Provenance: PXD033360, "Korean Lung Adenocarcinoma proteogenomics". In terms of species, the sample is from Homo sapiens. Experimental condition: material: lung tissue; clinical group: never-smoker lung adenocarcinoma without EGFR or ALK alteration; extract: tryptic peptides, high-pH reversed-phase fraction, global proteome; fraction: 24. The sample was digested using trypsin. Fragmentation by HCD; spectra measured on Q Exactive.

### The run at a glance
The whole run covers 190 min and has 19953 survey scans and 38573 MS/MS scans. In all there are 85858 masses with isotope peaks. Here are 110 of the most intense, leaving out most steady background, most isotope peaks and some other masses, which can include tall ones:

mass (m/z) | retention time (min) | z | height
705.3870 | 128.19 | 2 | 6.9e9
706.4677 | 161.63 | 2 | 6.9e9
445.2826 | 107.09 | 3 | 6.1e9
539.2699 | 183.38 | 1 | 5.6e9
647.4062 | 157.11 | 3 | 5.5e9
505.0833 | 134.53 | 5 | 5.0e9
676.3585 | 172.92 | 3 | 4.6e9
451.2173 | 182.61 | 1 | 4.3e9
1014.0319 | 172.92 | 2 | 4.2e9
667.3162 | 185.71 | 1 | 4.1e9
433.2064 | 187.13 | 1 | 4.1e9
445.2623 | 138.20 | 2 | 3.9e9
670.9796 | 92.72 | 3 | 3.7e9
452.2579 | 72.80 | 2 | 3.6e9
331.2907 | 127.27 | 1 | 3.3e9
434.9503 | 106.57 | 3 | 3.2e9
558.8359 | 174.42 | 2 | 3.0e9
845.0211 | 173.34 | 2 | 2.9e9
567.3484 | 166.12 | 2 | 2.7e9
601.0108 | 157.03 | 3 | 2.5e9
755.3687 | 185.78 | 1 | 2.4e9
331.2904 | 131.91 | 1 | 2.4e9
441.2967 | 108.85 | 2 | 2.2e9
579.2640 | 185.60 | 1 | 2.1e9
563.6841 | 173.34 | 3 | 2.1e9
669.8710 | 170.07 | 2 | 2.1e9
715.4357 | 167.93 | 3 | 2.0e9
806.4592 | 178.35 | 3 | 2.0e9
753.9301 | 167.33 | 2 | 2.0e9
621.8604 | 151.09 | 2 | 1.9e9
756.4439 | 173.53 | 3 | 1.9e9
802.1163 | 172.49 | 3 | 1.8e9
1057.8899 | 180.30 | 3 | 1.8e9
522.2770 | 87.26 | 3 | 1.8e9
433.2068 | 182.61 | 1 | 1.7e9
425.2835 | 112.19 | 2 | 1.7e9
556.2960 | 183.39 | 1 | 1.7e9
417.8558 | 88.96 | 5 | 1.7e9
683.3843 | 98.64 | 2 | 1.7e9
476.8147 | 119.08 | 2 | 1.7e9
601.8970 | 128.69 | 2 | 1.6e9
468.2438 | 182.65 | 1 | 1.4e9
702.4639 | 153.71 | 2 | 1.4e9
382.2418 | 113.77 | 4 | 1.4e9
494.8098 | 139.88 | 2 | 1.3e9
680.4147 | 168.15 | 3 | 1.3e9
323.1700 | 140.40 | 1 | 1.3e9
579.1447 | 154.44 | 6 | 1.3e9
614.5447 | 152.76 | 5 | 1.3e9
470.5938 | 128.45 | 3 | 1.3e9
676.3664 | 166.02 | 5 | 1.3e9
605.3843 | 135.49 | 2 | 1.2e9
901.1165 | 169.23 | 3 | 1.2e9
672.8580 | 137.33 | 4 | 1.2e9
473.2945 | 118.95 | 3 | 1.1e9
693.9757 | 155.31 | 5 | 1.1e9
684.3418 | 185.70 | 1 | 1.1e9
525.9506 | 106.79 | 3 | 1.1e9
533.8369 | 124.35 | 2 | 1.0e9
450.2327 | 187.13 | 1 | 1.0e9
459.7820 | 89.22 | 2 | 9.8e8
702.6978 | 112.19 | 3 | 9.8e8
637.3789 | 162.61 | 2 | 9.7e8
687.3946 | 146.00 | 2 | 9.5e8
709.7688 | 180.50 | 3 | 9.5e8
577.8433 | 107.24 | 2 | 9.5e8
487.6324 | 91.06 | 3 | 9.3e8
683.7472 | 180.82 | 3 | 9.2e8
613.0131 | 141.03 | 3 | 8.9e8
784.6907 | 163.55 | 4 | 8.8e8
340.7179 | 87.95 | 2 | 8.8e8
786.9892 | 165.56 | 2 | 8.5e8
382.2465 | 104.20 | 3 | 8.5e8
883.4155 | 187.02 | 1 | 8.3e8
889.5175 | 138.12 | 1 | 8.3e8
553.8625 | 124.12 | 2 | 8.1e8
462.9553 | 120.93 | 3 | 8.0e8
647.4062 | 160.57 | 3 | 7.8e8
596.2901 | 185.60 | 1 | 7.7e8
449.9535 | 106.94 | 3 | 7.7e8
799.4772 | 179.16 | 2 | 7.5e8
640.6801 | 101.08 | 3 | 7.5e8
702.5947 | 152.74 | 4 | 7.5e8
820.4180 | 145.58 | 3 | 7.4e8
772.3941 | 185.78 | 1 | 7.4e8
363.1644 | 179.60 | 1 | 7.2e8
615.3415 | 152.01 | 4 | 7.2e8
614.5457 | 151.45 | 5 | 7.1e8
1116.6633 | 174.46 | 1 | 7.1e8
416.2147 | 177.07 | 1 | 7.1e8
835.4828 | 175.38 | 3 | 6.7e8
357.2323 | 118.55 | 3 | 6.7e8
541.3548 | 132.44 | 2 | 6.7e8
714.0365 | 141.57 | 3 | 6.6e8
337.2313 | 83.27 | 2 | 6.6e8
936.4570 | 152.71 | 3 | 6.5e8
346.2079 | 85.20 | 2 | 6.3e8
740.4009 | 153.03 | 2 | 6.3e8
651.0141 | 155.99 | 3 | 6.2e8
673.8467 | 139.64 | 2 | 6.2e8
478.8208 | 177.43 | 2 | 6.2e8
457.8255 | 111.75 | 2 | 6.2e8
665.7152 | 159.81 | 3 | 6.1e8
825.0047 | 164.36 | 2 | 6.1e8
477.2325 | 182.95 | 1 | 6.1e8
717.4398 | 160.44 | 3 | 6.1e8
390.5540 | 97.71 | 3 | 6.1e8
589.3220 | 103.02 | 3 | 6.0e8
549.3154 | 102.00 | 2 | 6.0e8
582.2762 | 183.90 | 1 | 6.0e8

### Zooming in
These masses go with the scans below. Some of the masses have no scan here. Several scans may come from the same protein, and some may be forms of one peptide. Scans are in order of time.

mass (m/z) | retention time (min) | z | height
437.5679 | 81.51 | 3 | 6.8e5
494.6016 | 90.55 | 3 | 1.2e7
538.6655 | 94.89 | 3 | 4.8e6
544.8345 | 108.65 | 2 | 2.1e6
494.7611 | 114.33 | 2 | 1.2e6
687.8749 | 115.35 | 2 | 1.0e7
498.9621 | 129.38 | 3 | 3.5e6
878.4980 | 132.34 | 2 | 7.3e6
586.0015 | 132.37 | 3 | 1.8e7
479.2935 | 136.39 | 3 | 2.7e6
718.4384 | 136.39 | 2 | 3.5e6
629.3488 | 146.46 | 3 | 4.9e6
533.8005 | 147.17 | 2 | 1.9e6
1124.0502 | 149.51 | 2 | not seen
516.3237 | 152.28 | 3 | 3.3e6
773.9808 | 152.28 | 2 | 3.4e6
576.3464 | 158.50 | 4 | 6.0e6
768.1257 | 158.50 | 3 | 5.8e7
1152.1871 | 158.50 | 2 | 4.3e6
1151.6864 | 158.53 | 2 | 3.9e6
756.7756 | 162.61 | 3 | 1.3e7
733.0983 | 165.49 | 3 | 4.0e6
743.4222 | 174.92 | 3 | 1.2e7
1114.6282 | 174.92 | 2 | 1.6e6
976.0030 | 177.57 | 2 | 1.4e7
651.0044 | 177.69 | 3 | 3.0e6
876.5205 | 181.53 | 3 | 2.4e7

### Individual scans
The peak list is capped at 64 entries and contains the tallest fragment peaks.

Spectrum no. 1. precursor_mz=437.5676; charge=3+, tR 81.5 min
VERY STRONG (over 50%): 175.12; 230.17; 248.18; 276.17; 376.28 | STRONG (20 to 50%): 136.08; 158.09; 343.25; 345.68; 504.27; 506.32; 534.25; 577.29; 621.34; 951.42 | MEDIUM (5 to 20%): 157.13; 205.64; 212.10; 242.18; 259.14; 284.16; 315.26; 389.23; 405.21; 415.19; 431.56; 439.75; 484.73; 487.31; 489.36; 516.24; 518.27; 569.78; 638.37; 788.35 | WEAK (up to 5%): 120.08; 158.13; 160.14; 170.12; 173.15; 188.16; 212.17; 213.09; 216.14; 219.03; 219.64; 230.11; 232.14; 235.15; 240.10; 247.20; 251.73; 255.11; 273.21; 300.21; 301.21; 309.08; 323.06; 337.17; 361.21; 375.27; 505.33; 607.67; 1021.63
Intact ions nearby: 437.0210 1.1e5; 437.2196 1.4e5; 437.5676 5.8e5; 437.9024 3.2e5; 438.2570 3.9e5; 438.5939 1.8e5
Interpretation: [TMT6plex]-IYDREQ[Deamidated]TR
Est. probability: 99%
Alternative assignments: none found
Matched peaks: 136.08 is imm. Y, 158.09 is y1-NH3, 175.12 is y1, 230.17 is whole tag, 259.14 is y2-NH3, 276.17 is y2, 315.26 is a1, 337.17 is y5-NH3 2+, 343.25 is b1, 345.68 is y5 2+, 389.23 is b4 2+, 405.21 is y3, 415.19 is internal-REQ[Deamidated], 431.56 is prec-H2O 3+, 484.73 is y7 2+, 506.32 is b2, 516.24 is y4-H2O, 518.27 is b6 2+, 534.25 is y4, 621.34 is b3, 788.35 is y6-NH3, 951.42 is y7-NH3

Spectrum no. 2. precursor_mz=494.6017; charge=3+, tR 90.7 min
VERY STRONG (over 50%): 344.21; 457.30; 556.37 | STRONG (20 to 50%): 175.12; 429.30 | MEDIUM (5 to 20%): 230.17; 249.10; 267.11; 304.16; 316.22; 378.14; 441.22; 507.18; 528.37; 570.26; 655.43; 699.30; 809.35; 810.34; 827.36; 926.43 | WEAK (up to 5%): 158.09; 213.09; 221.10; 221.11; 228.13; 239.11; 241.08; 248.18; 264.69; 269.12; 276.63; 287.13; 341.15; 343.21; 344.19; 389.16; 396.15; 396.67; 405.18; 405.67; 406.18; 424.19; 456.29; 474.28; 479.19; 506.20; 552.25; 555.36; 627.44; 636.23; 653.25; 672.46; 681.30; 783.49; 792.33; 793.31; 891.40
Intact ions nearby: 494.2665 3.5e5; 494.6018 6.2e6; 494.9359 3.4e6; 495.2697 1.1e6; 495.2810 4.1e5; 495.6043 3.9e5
Interpretation: [TMT6plex]-NLVVQEEHER
Est. probability: 99%
Alternative assignments: none found
Matched peaks: 158.09 is y1-NH3, 175.12 is y1, 221.11 is y3 2+, 228.13 is internal-VQ, 230.17 is whole tag, 239.11 is internal-EH-CO, 249.10 is internal-EH-H2O, 267.11 is internal-EH, 276.63 is y4-H2O 2+, 287.13 is y2-NH3, 304.16 is y2, 316.22 is a1, 341.15 is y5-H2O 2+, 344.21 is b1, 378.14 is internal-EEH-H2O, 396.15 is internal-EEH, 405.18 is y6-H2O 2+, 405.67 is y6-NH3 2+, 406.18 is y6-NH3 2+ iso1, 424.19 is y3-NH3, 429.30 is a2, 441.22 is y3, 457.30 is b2, 528.37 is a3, 552.25 is y4-H2O, 556.37 is b3, 570.26 is y4, 627.44 is a4, 655.43 is b4, 681.30 is y5-H2O, 699.30 is y5, 783.49 is b5, 809.35 is y6-H2O, 810.34 is y6-NH3, 827.36 is y6, 926.43 is y7

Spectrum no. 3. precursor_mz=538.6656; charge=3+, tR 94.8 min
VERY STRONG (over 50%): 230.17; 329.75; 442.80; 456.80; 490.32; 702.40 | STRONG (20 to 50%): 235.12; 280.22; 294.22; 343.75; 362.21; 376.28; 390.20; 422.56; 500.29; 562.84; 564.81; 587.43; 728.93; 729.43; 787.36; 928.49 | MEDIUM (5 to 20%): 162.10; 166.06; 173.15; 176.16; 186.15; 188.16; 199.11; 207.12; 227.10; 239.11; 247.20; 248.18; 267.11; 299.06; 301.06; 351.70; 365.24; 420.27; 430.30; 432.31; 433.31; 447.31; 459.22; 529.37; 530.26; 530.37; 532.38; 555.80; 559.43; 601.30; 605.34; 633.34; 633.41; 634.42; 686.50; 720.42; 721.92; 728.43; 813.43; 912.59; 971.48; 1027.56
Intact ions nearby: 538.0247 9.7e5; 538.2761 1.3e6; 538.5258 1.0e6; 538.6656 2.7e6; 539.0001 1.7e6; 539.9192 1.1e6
Interpretation: [TMT6plex]-K[TMT6plex]VPEPDNK[TMT6plex]
Est. probability: 99%
Alternative assignments: none found
Matched peaks: 230.17 is whole tag, 294.22 is b1 2+, 343.75 is b2 2+, 351.70 is y4 2+, 376.28 is y1, 456.80 is b4 2+, 490.32 is y2, 559.43 is a1, 562.84 is b6 2+, 587.43 is b1, 605.34 is y3, 686.50 is b2, 702.40 is y4, 813.43 is y5-H2O, 912.59 is b4, 928.49 is y6, 1027.56 is y7

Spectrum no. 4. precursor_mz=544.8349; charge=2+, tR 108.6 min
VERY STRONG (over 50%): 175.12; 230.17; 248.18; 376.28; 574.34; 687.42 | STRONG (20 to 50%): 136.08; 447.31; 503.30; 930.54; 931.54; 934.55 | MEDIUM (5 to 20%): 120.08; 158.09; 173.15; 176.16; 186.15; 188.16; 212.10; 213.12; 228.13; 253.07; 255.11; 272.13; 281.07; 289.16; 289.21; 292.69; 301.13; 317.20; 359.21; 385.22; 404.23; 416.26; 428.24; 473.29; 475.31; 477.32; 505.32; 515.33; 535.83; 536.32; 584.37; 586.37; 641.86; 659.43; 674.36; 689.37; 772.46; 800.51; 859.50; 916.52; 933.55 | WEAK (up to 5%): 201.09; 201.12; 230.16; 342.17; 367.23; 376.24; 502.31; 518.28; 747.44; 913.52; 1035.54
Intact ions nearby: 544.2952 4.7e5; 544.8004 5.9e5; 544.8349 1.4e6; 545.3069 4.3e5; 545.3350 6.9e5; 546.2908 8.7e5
Interpretation: [TMT6plex]-SSVALINR
Est. probability: 99%
Alternative assignments: none found
Matched peaks: 158.09 is y1-NH3, 175.12 is y1, 230.17 is whole tag, 272.13 is y2-NH3, 289.16 is y2, 289.21 is a1, 317.20 is b1, 376.24 is a2, 385.22 is y3-NH3, 404.23 is b2, 475.31 is a3, 503.30 is b3, 515.33 is y4, 535.83 is prec-H2O 2+, 536.32 is prec-NH3 2+, 574.34 is b4, 586.37 is y5, 659.43 is a5, 687.42 is b5, 772.46 is y7, 800.51 is b6

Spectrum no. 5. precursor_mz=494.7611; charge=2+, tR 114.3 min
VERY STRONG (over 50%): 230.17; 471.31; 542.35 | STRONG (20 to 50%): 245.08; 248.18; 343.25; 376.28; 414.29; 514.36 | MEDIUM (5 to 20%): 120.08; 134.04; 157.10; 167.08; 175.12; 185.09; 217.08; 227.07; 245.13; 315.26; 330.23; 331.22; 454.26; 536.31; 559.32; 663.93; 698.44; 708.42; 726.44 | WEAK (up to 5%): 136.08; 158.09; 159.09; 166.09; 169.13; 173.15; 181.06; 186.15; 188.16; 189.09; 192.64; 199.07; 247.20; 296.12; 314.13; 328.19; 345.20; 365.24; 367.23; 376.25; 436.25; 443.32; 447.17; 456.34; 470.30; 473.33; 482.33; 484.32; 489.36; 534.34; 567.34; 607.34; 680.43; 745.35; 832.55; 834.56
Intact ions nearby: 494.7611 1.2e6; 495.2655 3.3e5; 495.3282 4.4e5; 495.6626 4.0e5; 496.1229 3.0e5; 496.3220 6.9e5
Interpretation: [TMT6plex]-LAGAPSED
Est. probability: 98%
Alternative assignments: none found
Matched peaks: 134.04 is y1, 157.10 is internal-PS-CO, 167.08 is internal-PS-H2O, 185.09 is internal-PS, 189.09 is internal-SE-CO, 199.07 is internal-SE-H2O, 217.08 is internal-SE, 230.17 is whole tag, 245.08 is y2-H2O, 296.12 is internal-PSE-H2O, 314.13 is internal-PSE, 315.26 is a1, 343.25 is b1, 414.29 is b2, 443.32 is a3, 447.17 is y4, 471.31 is b3, 514.36 is a4, 542.35 is b4, 698.44 is a6, 708.42 is b6-H2O, 726.44 is b6

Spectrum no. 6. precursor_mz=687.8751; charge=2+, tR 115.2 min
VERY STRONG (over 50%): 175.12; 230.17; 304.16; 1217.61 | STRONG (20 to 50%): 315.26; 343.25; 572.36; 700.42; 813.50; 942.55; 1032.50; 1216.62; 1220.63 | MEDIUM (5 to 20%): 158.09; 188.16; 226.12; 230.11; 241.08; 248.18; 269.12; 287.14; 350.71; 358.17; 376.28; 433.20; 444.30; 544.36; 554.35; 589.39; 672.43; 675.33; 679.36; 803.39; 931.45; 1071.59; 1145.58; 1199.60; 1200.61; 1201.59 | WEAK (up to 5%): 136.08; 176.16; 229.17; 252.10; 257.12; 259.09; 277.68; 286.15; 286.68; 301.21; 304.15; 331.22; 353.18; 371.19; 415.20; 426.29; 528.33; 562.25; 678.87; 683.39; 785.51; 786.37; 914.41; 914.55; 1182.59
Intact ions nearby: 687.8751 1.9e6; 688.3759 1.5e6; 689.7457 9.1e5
Interpretation: [TMT6plex]-LTQQLEEER
Est. probability: 99%
Alternative assignments: none found
Matched peaks: 158.09 is y1-NH3, 175.12 is y1, 230.11 is internal-TQ, 230.17 is whole tag, 241.08 is internal-EE-H2O, 257.12 is internal-QQ, 259.09 is internal-EE, 286.15 is y2-H2O, 287.14 is y2-NH3, 304.16 is y2, 315.26 is a1, 343.25 is b1, 353.18 is internal-QLE-H2O, 358.17 is internal-TQQ, 371.19 is internal-QLE, 415.20 is y3-H2O, 426.29 is b2-H2O, 433.20 is y3, 444.30 is b2, 544.36 is a3, 554.35 is b3-H2O, 562.25 is y4, 572.36 is b3, 672.43 is a4, 675.33 is y5, 678.87 is prec-H2O 2+, 679.36 is prec-NH3 2+, 683.39 is b4-NH3, 700.42 is b4, 785.51 is a5, 786.37 is y6-NH3, 803.39 is y6, 813.50 is b5, 914.41 is y7-NH3, 914.55 is a6, 931.45 is y7, 942.55 is b6, 1032.50 is y8, 1071.59 is b7

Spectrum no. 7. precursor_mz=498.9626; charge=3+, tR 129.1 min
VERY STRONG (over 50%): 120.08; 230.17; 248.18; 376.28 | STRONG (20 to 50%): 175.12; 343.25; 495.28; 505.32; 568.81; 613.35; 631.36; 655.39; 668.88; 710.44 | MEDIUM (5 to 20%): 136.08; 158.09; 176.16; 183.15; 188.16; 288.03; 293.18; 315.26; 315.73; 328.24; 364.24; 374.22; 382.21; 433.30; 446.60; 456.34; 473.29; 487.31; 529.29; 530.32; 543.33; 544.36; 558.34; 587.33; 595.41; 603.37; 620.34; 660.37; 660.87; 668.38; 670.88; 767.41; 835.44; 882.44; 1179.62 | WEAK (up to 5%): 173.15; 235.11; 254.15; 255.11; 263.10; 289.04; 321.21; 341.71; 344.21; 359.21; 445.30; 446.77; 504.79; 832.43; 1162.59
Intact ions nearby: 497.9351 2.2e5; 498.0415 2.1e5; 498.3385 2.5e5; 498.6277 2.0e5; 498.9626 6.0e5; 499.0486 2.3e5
Interpretation: [TMT6plex]-LIRDFDEK[TMT6plex] selected as M+1
Est. probability: 99%
Alternative assignments: none found
Matched peaks: 120.08 is imm. F, 230.17 is whole tag, 315.26 is a1, 343.25 is b1, 364.24 is b4 2+, 376.28 is y1, 456.34 is b2, 487.31 is y2-H2O, 495.28 is b6 2+, 505.32 is y2, 595.41 is b3-NH3, 620.34 is y3, 710.44 is b4-NH3, 767.41 is y4, 882.44 is y5

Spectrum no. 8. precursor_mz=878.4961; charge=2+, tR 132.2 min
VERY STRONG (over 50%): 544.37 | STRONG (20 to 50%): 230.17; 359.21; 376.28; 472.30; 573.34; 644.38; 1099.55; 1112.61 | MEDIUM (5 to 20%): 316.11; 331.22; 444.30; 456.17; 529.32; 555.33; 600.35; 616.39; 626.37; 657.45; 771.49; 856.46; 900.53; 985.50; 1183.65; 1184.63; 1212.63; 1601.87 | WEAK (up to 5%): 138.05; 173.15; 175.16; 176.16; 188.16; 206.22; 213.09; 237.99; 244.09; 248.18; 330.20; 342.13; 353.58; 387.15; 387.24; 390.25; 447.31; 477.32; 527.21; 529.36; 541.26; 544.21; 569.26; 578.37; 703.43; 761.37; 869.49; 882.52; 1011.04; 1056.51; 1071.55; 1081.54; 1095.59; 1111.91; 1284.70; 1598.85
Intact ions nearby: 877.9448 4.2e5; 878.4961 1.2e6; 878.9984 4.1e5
Interpretation: [TMT6plex]-ELTAPDENIPAK[TMT6plex]
Est. probability: 99%
Alternative assignments: none found
Matched peaks: 213.09 is internal-PD, 230.17 is whole tag, 244.09 is internal-EN, 331.22 is a1, 342.13 is internal-PDE, 359.21 is b1, 376.28 is y1, 444.30 is a2, 447.31 is y2, 456.17 is internal-PDEN, 472.30 is b2, 544.37 is y3, 555.33 is b3-H2O, 569.26 is internal-PDENI, 573.34 is b3, 616.39 is a4, 626.37 is b4-H2O, 644.38 is b4, 657.45 is y4, 771.49 is y5, 856.46 is b6, 869.49 is prec-H2O 2+, 882.52 is y6-H2O, 900.53 is y6, 985.50 is b7, 1071.55 is a8, 1081.54 is b8-H2O, 1095.59 is y8-NH3, 1099.55 is b8, 1112.61 is y8, 1183.65 is y9, 1184.63 is a9, 1212.63 is b9, 1284.70 is y10

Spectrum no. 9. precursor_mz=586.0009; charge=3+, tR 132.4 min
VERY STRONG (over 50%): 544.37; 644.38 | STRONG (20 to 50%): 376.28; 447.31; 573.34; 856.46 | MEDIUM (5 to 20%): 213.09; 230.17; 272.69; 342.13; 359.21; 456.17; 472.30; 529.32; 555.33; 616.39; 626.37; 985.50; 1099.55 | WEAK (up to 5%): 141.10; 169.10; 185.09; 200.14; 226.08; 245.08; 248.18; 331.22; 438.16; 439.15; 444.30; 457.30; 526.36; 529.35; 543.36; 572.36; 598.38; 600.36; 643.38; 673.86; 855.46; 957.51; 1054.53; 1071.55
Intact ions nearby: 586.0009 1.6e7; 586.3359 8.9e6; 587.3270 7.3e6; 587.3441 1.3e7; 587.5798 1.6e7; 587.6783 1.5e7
Same neutral mass as scan 8, at another charge and at about the same time. Shared peaks include that scan's b3, b4, b6, b7, b8, y1, y2 and y3.
Interpretation: [TMT6plex]-ELTAPDENIPAK[TMT6plex]
Est. probability: 99%
Alternative assignments: none found
Matched peaks: 141.10 is internal-AP-CO, 169.10 is internal-AP, 185.09 is internal-PD-CO, 213.09 is internal-PD, 230.17 is whole tag, 245.08 is internal-DE, 272.69 is y3 2+, 331.22 is a1, 342.13 is internal-PDE, 359.21 is b1, 376.28 is y1, 444.30 is a2, 447.31 is y2, 456.17 is internal-PDEN, 472.30 is b2, 526.36 is y3-H2O, 544.37 is y3, 555.33 is b3-H2O, 573.34 is b3, 616.39 is a4, 626.37 is b4-H2O, 644.38 is b4, 856.46 is b6, 957.51 is a7, 985.50 is b7, 1071.55 is a8, 1099.55 is b8

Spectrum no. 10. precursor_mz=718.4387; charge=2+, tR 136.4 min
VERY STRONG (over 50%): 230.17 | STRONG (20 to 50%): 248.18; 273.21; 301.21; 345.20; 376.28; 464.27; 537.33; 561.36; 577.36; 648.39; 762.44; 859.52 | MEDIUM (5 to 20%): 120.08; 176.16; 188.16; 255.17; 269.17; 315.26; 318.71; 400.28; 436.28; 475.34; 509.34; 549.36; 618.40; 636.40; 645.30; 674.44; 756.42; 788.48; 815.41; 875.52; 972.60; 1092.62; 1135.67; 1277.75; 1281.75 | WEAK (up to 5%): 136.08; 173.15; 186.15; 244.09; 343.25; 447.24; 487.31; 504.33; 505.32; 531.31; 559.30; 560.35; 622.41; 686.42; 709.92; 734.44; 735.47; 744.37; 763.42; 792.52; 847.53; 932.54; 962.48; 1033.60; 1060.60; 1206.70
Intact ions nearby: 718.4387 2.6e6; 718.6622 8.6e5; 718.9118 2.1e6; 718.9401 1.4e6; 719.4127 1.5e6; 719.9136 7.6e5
Interpretation: [TMT6plex]-AYLANIGQK[TMT6plex]
Est. probability: 99%
Alternative assignments: none found
Matched peaks: 136.08 is imm. Y, 230.17 is whole tag, 273.21 is a1, 301.21 is b1, 376.28 is y1, 436.28 is a2, 464.27 is b2, 487.31 is y2-NH3, 504.33 is y2, 549.36 is a3, 561.36 is y3, 577.36 is b3, 648.39 is b4, 674.44 is y4, 709.92 is prec-NH3 2+, 734.44 is a5, 762.44 is b5, 788.48 is y5, 847.53 is a6, 859.52 is y6, 875.52 is b6, 932.54 is b7, 972.60 is y7, 1060.60 is b8, 1135.67 is y8

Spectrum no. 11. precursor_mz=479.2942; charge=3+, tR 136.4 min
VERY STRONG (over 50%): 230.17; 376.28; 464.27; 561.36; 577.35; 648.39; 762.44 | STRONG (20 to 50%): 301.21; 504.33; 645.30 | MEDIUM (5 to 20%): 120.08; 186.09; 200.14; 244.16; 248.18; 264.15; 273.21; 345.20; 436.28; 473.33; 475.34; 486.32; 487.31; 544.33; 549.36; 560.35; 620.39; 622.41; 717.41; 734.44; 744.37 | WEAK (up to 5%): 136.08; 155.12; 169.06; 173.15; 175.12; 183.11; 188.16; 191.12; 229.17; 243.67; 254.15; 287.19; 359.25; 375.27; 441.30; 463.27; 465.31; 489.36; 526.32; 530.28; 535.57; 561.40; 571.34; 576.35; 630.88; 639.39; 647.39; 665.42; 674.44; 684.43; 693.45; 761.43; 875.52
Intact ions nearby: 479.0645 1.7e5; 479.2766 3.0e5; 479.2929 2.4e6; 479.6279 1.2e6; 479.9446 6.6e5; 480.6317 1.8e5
The same neutral mass as scan 10, at another charge and at about the same time. Shared peaks include scan 10's b3, b4, b5, b6, y1, y2, y3 and y4.
Interpretation: [TMT6plex]-AYLANIGQK[TMT6plex]
Est. probability: 99%
Alternative assignments: none found
Matched peaks: 136.08 is imm. Y, 186.09 is internal-AN, 230.17 is whole tag, 244.16 is y2-NH3 2+, 273.21 is a1, 301.21 is b1, 359.25 is y1-NH3, 376.28 is y1, 436.28 is a2, 464.27 is b2, 486.32 is y2-H2O, 487.31 is y2-NH3, 504.33 is y2, 544.33 is y3-NH3, 549.36 is a3, 561.36 is y3, 577.35 is b3, 620.39 is a4, 648.39 is b4, 674.44 is y4, 734.44 is a5, 762.44 is b5, 875.52 is b6

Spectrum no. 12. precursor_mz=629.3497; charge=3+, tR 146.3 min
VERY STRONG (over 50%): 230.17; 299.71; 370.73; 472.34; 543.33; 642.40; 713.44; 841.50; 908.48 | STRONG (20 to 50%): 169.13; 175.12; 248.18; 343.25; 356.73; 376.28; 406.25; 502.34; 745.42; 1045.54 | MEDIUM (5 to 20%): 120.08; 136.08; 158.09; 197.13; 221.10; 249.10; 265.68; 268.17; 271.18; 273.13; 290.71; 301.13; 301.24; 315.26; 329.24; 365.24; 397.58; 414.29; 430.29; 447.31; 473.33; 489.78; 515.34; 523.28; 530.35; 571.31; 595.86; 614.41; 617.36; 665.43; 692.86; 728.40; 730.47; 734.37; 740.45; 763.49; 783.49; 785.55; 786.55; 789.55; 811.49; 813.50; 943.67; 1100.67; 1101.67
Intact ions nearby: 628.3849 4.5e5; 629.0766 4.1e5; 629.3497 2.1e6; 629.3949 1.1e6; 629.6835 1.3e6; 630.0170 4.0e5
Interpretation: [TMT6plex]-LAEVAQHYQDTLIR
Est. probability: 99%
Alternative assignments: none found
Matched peaks: 136.08 is imm. Y, 158.09 is y1-NH3, 175.12 is y1, 230.17 is whole tag, 271.18 is y2-NH3, 273.13 is internal-HY-CO, 301.13 is internal-HY, 315.26 is a1, 343.25 is b1, 414.29 is b2, 489.78 is b7 2+, 502.34 is y4, 515.34 is a3, 523.28 is y8 2+, 543.33 is b3, 571.31 is b8 2+, 614.41 is a4, 617.36 is y5, 642.40 is b4, 692.86 is b10 2+, 713.44 is b5, 728.40 is y6-NH3, 734.37 is b11-H2O 2+, 745.42 is y6, 813.50 is a6, 841.50 is b6, 908.48 is y7, 1045.54 is y8

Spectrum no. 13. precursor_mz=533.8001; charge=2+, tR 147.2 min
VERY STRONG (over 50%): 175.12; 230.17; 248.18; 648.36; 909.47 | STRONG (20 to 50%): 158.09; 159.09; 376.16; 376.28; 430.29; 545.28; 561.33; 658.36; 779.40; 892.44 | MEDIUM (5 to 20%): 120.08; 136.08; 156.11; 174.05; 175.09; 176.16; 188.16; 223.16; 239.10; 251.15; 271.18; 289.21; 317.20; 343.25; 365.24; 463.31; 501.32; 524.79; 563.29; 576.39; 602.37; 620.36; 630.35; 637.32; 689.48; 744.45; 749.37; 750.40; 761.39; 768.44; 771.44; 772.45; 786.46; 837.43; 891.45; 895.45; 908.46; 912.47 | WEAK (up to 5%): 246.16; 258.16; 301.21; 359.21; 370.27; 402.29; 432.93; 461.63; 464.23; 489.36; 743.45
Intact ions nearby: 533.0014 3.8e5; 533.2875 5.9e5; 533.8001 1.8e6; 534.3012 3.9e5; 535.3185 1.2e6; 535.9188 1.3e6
Interpretation: [TMT6plex]-SLMSMIR
Est. probability: 99%
Alternative assignments: none found
Matched peaks: 158.09 is y1-NH3, 175.12 is y1, 230.17 is whole tag, 271.18 is y2-NH3, 289.21 is a1, 317.20 is b1, 402.29 is a2, 430.29 is b2, 524.79 is prec-H2O 2+, 561.33 is b3, 620.36 is a4, 630.35 is b4-H2O, 637.32 is y5, 648.36 is b4, 750.40 is y6, 761.39 is b5-H2O, 779.40 is b5

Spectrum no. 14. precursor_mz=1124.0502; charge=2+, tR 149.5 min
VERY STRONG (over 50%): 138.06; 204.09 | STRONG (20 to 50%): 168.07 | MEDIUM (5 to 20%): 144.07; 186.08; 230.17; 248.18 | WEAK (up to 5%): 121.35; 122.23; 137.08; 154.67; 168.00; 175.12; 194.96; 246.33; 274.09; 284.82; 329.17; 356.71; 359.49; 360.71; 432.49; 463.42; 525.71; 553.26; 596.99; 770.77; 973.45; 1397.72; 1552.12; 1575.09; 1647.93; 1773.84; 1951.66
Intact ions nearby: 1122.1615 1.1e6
Interpretation: unknown

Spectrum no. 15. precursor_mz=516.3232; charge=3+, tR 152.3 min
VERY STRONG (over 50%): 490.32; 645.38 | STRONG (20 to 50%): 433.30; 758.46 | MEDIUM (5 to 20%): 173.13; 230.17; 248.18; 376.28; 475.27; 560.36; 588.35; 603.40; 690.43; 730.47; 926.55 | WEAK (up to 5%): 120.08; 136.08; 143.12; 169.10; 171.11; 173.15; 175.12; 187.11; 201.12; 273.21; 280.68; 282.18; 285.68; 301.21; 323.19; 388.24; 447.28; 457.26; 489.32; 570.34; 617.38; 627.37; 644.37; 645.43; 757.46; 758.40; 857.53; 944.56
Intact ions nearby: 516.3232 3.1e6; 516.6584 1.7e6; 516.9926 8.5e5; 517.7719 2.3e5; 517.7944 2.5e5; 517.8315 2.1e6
Interpretation: [TMT6plex]-ASSLGLVSLGGK[TMT6plex]
Est. probability: 99%
Alternative assignments: none found
Matched peaks: 143.12 is internal-LG-CO, 169.10 is internal-VS-H2O, 171.11 is internal-LG, 173.13 is internal-SL-CO, 187.11 is internal-VS, 201.12 is internal-SL, 230.17 is whole tag, 273.21 is a1, 301.21 is b1, 376.28 is y1, 388.24 is b2, 433.30 is y2, 447.28 is a3, 457.26 is b3-H2O, 475.27 is b3, 490.32 is y3, 560.36 is a4, 570.34 is b4-H2O, 588.35 is b4, 603.40 is y4, 617.38 is a5, 627.37 is b5-H2O, 645.38 is b5, 690.43 is y5, 730.47 is a6, 758.46 is b6, 857.53 is b7, 926.55 is b8-H2O, 944.56 is b8

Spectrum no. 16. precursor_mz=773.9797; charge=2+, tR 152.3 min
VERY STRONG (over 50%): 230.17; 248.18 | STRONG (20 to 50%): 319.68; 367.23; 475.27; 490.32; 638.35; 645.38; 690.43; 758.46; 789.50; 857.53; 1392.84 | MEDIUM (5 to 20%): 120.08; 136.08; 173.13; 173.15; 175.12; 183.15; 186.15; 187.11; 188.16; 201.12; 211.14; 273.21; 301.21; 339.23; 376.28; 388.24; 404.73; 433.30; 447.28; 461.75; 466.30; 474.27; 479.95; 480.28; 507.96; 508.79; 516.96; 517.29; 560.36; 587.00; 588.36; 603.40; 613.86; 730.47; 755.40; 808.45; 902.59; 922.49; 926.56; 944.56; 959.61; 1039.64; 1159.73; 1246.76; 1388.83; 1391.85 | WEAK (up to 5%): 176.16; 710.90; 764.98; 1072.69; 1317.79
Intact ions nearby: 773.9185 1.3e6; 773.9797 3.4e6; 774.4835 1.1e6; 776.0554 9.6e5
Same neutral mass as scan 15, at another charge and at about the same time. The peaks in common include that scan's b6, b7, b8, y1, y2, y3, y4 and y5.
Interpretation: [TMT6plex]-ASSLGLVSLGGK[TMT6plex]
Est. probability: 99%
Alternative assignments: none found
Matched peaks: 230.17 is whole tag, 273.21 is a1, 301.21 is b1, 376.28 is y1, 388.24 is b2, 433.30 is y2, 447.28 is a3, 475.27 is b3, 490.32 is y3, 560.36 is a4, 588.36 is b4, 603.40 is y4, 645.38 is b5, 690.43 is y5, 730.47 is a6, 758.46 is b6, 764.98 is prec-H2O 2+, 789.50 is y6, 857.53 is b7, 902.59 is y7, 926.56 is b8-H2O, 944.56 is b8, 959.61 is y8, 1039.64 is b9-H2O, 1072.69 is y9, 1159.73 is y10, 1246.76 is y11

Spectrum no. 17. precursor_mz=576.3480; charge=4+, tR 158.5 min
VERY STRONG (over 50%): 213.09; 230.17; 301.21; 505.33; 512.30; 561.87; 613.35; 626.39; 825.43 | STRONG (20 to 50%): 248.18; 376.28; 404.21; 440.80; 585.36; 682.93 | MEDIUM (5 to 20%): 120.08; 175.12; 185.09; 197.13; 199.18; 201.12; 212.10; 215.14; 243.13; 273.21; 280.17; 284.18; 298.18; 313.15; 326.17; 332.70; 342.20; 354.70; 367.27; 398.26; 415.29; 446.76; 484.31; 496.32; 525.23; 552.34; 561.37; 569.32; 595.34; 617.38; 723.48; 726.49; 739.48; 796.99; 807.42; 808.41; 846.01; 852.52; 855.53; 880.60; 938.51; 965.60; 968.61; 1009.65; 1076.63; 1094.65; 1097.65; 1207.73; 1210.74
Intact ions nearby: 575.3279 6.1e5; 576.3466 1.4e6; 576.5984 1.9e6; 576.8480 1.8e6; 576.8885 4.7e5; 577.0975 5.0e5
Interpretation: [TMT6plex]-APNTPDILEIEFK[TMT6plex]K[TMT6plex]
Est. probability: 99%
Alternative assignments: none found
Matched peaks: 120.08 is imm. F, 185.09 is internal-PD-CO, 212.10 is internal-PN, 213.09 is internal-PD, 215.14 is internal-LE-CO, 230.17 is whole tag, 243.13 is internal-LE, 273.21 is a1, 301.21 is b1, 313.15 is internal-PNT, 326.17 is internal-PDI, 342.20 is internal-DIL, 367.27 is y2 2+, 376.28 is y1, 398.26 is b2, 440.80 is y3 2+, 484.31 is a3, 496.32 is y4-H2O 2+, 505.33 is y4 2+, 512.30 is b3, 525.23 is internal-PNTPD, 561.87 is y5 2+, 585.36 is a4, 595.34 is b4-H2O, 613.35 is b4, 617.38 is y6-H2O 2+, 626.39 is y6 2+, 682.93 is y7 2+, 739.48 is y8 2+, 796.99 is y9 2+, 807.42 is b6-H2O, 808.41 is b6-NH3, 825.43 is b6, 880.60 is y3, 938.51 is b7, 1009.65 is y4

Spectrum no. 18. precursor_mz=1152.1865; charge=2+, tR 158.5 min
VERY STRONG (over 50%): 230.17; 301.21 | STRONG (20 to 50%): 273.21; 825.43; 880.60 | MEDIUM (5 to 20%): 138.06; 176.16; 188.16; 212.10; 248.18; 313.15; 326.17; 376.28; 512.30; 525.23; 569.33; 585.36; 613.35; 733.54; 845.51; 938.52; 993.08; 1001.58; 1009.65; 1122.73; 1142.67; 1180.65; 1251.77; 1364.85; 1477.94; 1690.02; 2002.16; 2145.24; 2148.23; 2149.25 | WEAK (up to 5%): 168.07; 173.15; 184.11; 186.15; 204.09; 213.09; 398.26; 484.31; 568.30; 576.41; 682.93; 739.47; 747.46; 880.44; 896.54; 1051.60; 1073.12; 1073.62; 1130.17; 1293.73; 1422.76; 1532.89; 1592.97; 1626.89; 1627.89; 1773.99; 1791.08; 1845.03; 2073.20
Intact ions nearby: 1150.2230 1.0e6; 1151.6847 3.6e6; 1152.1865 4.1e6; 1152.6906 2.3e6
Interpretation: [TMT6plex]-APNTPDILEIEFK[TMT6plex]K[TMT6plex] selected as M+1
Est. probability: 99%
Alternative assignments: none found
Matched peaks: 184.11 is internal-PN-CO, 212.10 is internal-PN, 213.09 is internal-PD, 230.17 is whole tag, 273.21 is a1, 301.21 is b1, 313.15 is internal-PNT, 326.17 is internal-PDI, 376.28 is y1, 398.26 is b2, 484.31 is a3, 512.30 is b3, 525.23 is internal-PNTPD, 568.30 is internal-PDILE, 585.36 is a4, 613.35 is b4, 682.93 is y7 2+, 733.54 is y2, 739.47 is y8 2+, 747.46 is internal-IEFK[TMT6plex], 825.43 is b6, 845.51 is y10 2+, 880.60 is y3, 938.52 is b7, 993.08 is y13-NH3 2+, 1001.58 is y13 2+, 1009.65 is y4, 1051.60 is b8, 1122.73 is y5, 1142.67 is prec-H2O 2+, 1180.65 is b9, 1251.77 is y6, 1293.73 is b10, 1364.85 is y7, 1422.76 is b11, 1477.94 is y8, 1592.97 is y9, 1690.02 is y10, 1791.08 is y11, 2002.16 is y13

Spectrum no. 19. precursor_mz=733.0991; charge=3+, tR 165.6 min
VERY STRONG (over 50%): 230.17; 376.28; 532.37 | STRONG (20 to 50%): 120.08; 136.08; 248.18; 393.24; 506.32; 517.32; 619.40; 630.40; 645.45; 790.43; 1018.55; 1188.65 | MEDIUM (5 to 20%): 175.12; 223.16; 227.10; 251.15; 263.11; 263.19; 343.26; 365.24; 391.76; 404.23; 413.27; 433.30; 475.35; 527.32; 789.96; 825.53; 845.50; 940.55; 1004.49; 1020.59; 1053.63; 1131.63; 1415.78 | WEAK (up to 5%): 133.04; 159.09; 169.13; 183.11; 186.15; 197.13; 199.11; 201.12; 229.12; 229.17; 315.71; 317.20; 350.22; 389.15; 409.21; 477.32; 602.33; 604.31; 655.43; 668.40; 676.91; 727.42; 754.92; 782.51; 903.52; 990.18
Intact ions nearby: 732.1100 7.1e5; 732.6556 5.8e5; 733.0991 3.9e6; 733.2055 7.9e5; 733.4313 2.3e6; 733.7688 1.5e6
Interpretation: [TMT6plex]-SSLLC[Carbamidomethyl]LDLGLNHIGVK[TMT6plex]
Est. probability: 99%
Alternative assignments: none found
Matched peaks: 133.04 is imm. C(cam), 183.11 is internal-SL-H2O, 201.12 is internal-SL, 223.16 is internal-HI-CO, 229.12 is internal-LD, 230.17 is whole tag, 251.15 is internal-HI, 317.20 is b1, 376.28 is y1, 389.15 is internal-C[Carbamidomethyl]LD, 391.76 is y5 2+, 404.23 is b2, 475.35 is y2, 517.32 is b3, 532.37 is y3, 630.40 is b4, 645.45 is y4, 727.42 is prec-NH3 3+, 782.51 is y5, 790.43 is b5, 903.52 is b6, 1018.55 is b7, 1131.63 is b8, 1188.65 is b9, 1415.78 is b11

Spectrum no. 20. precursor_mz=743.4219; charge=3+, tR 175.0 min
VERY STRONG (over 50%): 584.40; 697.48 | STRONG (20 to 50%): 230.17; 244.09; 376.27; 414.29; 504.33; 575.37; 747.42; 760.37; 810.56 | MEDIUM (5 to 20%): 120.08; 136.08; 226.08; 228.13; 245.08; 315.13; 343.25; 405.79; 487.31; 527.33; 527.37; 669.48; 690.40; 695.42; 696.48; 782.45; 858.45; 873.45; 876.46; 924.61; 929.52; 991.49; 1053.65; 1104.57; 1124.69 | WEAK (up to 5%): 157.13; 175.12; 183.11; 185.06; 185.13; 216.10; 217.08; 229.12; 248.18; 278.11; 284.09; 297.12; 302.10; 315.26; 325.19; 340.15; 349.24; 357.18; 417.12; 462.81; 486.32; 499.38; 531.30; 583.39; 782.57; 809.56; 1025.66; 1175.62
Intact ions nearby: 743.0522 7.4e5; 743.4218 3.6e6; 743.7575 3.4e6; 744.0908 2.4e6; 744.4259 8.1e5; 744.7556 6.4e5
Interpretation: [TMT6plex]-LAIGLINEALDEGDAQK[TMT6plex]
Est. probability: 99%
Alternative assignments: none found
Matched peaks: 157.13 is internal-AI-CO, 185.13 is internal-AI, 216.10 is internal-NE-CO, 217.08 is internal-DE-CO, 226.08 is internal-NE-H2O, 228.13 is internal-IN, 229.12 is internal-LD, 230.17 is whole tag, 244.09 is internal-NE, 245.08 is internal-DE, 284.09 is internal-DEG-H2O, 297.12 is internal-NEA-H2O, 302.10 is internal-DEG, 315.13 is internal-NEA, 315.26 is a1, 343.25 is b1, 357.18 is internal-INE, 376.27 is y1, 414.29 is b2, 417.12 is internal-DEGD, 486.32 is y2-H2O, 487.31 is y2-NH3, 499.38 is a3, 504.33 is y2, 527.37 is b3, 575.37 is y3, 584.40 is b4, 669.48 is a5, 690.40 is y4, 697.48 is b5, 747.42 is y5, 782.57 is a6, 810.56 is b6, 858.45 is y6-H2O, 876.46 is y6, 924.61 is b7, 991.49 is y7, 1025.66 is a8, 1053.65 is b8, 1104.57 is y8, 1124.69 is b9, 1175.62 is y9

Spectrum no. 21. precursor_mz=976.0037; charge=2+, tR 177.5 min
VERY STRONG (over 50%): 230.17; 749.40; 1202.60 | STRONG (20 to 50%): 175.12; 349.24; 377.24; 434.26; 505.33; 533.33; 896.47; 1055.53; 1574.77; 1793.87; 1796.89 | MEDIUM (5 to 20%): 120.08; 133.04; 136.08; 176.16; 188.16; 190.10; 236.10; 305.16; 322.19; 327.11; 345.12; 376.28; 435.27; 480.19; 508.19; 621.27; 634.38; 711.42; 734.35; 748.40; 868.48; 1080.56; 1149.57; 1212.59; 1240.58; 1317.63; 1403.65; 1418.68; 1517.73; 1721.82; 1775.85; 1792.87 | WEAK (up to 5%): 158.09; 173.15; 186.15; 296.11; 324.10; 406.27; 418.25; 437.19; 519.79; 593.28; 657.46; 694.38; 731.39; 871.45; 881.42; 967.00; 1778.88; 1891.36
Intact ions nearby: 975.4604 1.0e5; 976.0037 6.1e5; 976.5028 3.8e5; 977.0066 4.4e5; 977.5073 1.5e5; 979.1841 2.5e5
Interpretation: [TMT6plex]-FGVTDFPSC[Carbamidomethyl]YLLFR
Est. probability: 99%
Alternative assignments: none found
Matched peaks: 120.08 is imm. F, 133.04 is imm. C(cam), 136.08 is imm. Y, 158.09 is y1-NH3, 175.12 is y1, 230.17 is whole tag, 296.11 is internal-C[Carbamidomethyl]Y-CO, 305.16 is y2-NH3, 322.19 is y2, 324.10 is internal-C[Carbamidomethyl]Y, 327.11 is internal-PSC[Carbamidomethyl]-H2O, 345.12 is internal-PSC[Carbamidomethyl], 349.24 is a1, 377.24 is b1, 406.27 is a2, 418.25 is y3-NH3, 434.26 is b2, 435.27 is y3, 437.19 is internal-C[Carbamidomethyl]YL, 505.33 is a3, 508.19 is internal-PSC[Carbamidomethyl]Y, 533.33 is b3, 621.27 is internal-PSC[Carbamidomethyl]YL, 634.38 is b4, 711.42 is y5, 731.39 is b5-H2O, 734.35 is internal-PSC[Carbamidomethyl]YLL, 749.40 is b5, 868.48 is a6, 871.45 is y6, 896.47 is b6, 967.00 is prec-H2O 2+, 1055.53 is y8, 1080.56 is b8, 1202.60 is y9, 1212.59 is a9, 1240.58 is b9, 1317.63 is y10, 1403.65 is b10, 1418.68 is y11, 1574.77 is y13

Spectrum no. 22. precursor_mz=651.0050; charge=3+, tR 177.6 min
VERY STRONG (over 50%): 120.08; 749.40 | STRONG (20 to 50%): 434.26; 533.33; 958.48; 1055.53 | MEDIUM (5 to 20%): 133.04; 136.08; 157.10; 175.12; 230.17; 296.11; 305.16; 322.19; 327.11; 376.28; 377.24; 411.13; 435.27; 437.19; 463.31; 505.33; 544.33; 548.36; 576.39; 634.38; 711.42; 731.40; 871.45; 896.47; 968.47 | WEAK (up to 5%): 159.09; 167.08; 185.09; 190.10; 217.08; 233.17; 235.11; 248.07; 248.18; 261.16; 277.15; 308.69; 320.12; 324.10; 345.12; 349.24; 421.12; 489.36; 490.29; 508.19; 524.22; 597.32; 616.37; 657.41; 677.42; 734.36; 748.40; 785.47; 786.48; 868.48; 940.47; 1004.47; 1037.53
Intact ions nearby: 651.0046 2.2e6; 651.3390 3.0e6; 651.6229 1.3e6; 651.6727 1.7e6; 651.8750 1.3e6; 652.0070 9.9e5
Same neutral mass as scan 21, at another charge and at about the same time. Recurring here: that scan's b5, b6, y1, y2, y3, y5, y6 and y8.
Interpretation: [TMT6plex]-FGVTDFPSC[Carbamidomethyl]YLLFR
Est. probability: 99%
Alternative assignments: none found
Matched peaks: 120.08 is imm. F, 133.04 is imm. C(cam), 136.08 is imm. Y, 157.10 is internal-GV, 167.08 is internal-PS-H2O, 175.12 is y1, 185.09 is internal-PS, 217.08 is internal-TD, 230.17 is whole tag, 233.17 is internal-LF-CO, 248.07 is internal-SC[Carbamidomethyl], 261.16 is internal-LF, 277.15 is internal-YL, 296.11 is internal-C[Carbamidomethyl]Y-CO, 305.16 is y2-NH3, 322.19 is y2, 324.10 is internal-C[Carbamidomethyl]Y, 327.11 is internal-PSC[Carbamidomethyl]-H2O, 345.12 is internal-PSC[Carbamidomethyl], 349.24 is a1, 377.24 is b1, 411.13 is internal-SC[Carbamidomethyl]Y, 434.26 is b2, 435.27 is y3, 437.19 is internal-C[Carbamidomethyl]YL, 505.33 is a3, 508.19 is internal-PSC[Carbamidomethyl]Y, 524.22 is internal-SC[Carbamidomethyl]YL, 533.33 is b3, 548.36 is y4, 616.37 is b4-H2O, 634.38 is b4, 711.42 is y5, 731.40 is b5-H2O, 734.36 is internal-PSC[Carbamidomethyl]YLL, 749.40 is b5, 868.48 is a6, 871.45 is y6, 896.47 is b6, 940.47 is y7-H2O, 958.48 is y7, 1037.53 is y8-H2O, 1055.53 is y8

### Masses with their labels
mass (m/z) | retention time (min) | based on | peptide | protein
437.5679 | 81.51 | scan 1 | [TMT6plex]-IYDREQ[Deamidated]TR | IQGAP1
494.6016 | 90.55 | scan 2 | [TMT6plex]-NLVVQEEHER | IQGAP1
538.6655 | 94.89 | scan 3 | [TMT6plex]-K[TMT6plex]VPEPDNK[TMT6plex] | TOP1
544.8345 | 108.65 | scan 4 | [TMT6plex]-SSVALINR | IQGAP1
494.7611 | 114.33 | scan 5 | [TMT6plex]-LAGAPSED | QSOX1
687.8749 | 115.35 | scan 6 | [TMT6plex]-LTQQLEEER | SHTN1
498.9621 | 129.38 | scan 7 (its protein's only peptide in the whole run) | [TMT6plex]-LIRDFDEK[TMT6plex] selected as M+1 | VTI1B (rests on one peptide)
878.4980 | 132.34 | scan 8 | [TMT6plex]-ELTAPDENIPAK[TMT6plex] | TOP1
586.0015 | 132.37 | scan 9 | [TMT6plex]-ELTAPDENIPAK[TMT6plex] | TOP1
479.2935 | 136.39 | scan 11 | [TMT6plex]-AYLANIGQK[TMT6plex] | ASS1
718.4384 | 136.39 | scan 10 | [TMT6plex]-AYLANIGQK[TMT6plex] | ASS1
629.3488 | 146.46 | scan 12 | [TMT6plex]-LAEVAQHYQDTLIR | IQGAP1
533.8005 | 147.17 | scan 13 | [TMT6plex]-SLMSMIR | SHTN1
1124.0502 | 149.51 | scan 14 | unknown | -
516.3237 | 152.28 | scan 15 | [TMT6plex]-ASSLGLVSLGGK[TMT6plex] | SERPINH1
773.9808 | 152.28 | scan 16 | [TMT6plex]-ASSLGLVSLGGK[TMT6plex] | SERPINH1
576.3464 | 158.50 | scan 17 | [TMT6plex]-APNTPDILEIEFK[TMT6plex]K[TMT6plex] | ASS1
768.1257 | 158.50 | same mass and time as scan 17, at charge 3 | [TMT6plex]-APNTPDILEIEFK[TMT6plex]K[TMT6plex] | ASS1
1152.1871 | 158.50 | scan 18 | [TMT6plex]-APNTPDILEIEFK[TMT6plex]K[TMT6plex] selected as M+1 | ASS1
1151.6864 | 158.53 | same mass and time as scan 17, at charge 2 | [TMT6plex]-APNTPDILEIEFK[TMT6plex]K[TMT6plex] | ASS1
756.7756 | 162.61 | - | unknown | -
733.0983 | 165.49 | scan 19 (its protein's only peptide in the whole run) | [TMT6plex]-SSLLC[Carbamidomethyl]LDLGLNHIGVK[TMT6plex] | NLRP2 (rests on one peptide)
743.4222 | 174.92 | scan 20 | [TMT6plex]-LAIGLINEALDEGDAQK[TMT6plex] | IQGAP1
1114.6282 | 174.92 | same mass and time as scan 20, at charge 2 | [TMT6plex]-LAIGLINEALDEGDAQK[TMT6plex] | IQGAP1
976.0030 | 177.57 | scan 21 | [TMT6plex]-FGVTDFPSC[Carbamidomethyl]YLLFR | QSOX1
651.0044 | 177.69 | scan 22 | [TMT6plex]-FGVTDFPSC[Carbamidomethyl]YLLFR | QSOX1
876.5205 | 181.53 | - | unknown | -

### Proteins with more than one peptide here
- Scans 1, 2, 4, 12 and 20: 5 peptides of Ras GTPase-activating-like protein IQGAP1 (IQGAP1, P46940). These scans cover residues 95-102, 458-465, 529-538, 540-556 and 572-585 of its 1657 residues.
- Scans 3, 8 and 9: 2 peptides of DNA topoisomerase 1 (TOP1, P11387). These scans cover residues 184-191 and 604-615 of its 765 residues.
- Scans 5, 21 and 22: 2 peptides of Sulfhydryl oxidase 1 (QSOX1, O00391). These scans cover residues 229-242 and 488-495 of its 747 residues.
- Scans 6 and 13: 2 peptides of Shootin-1 (SHTN1, A0MZ66). These scans cover residues 272-280 and 372-378 of its 631 residues.
- Scans 10, 11, 17 and 18: 2 peptides of Argininosuccinate synthase (ASS1, P00966). These scans cover residues 33-41 and 216-229 of its 412 residues.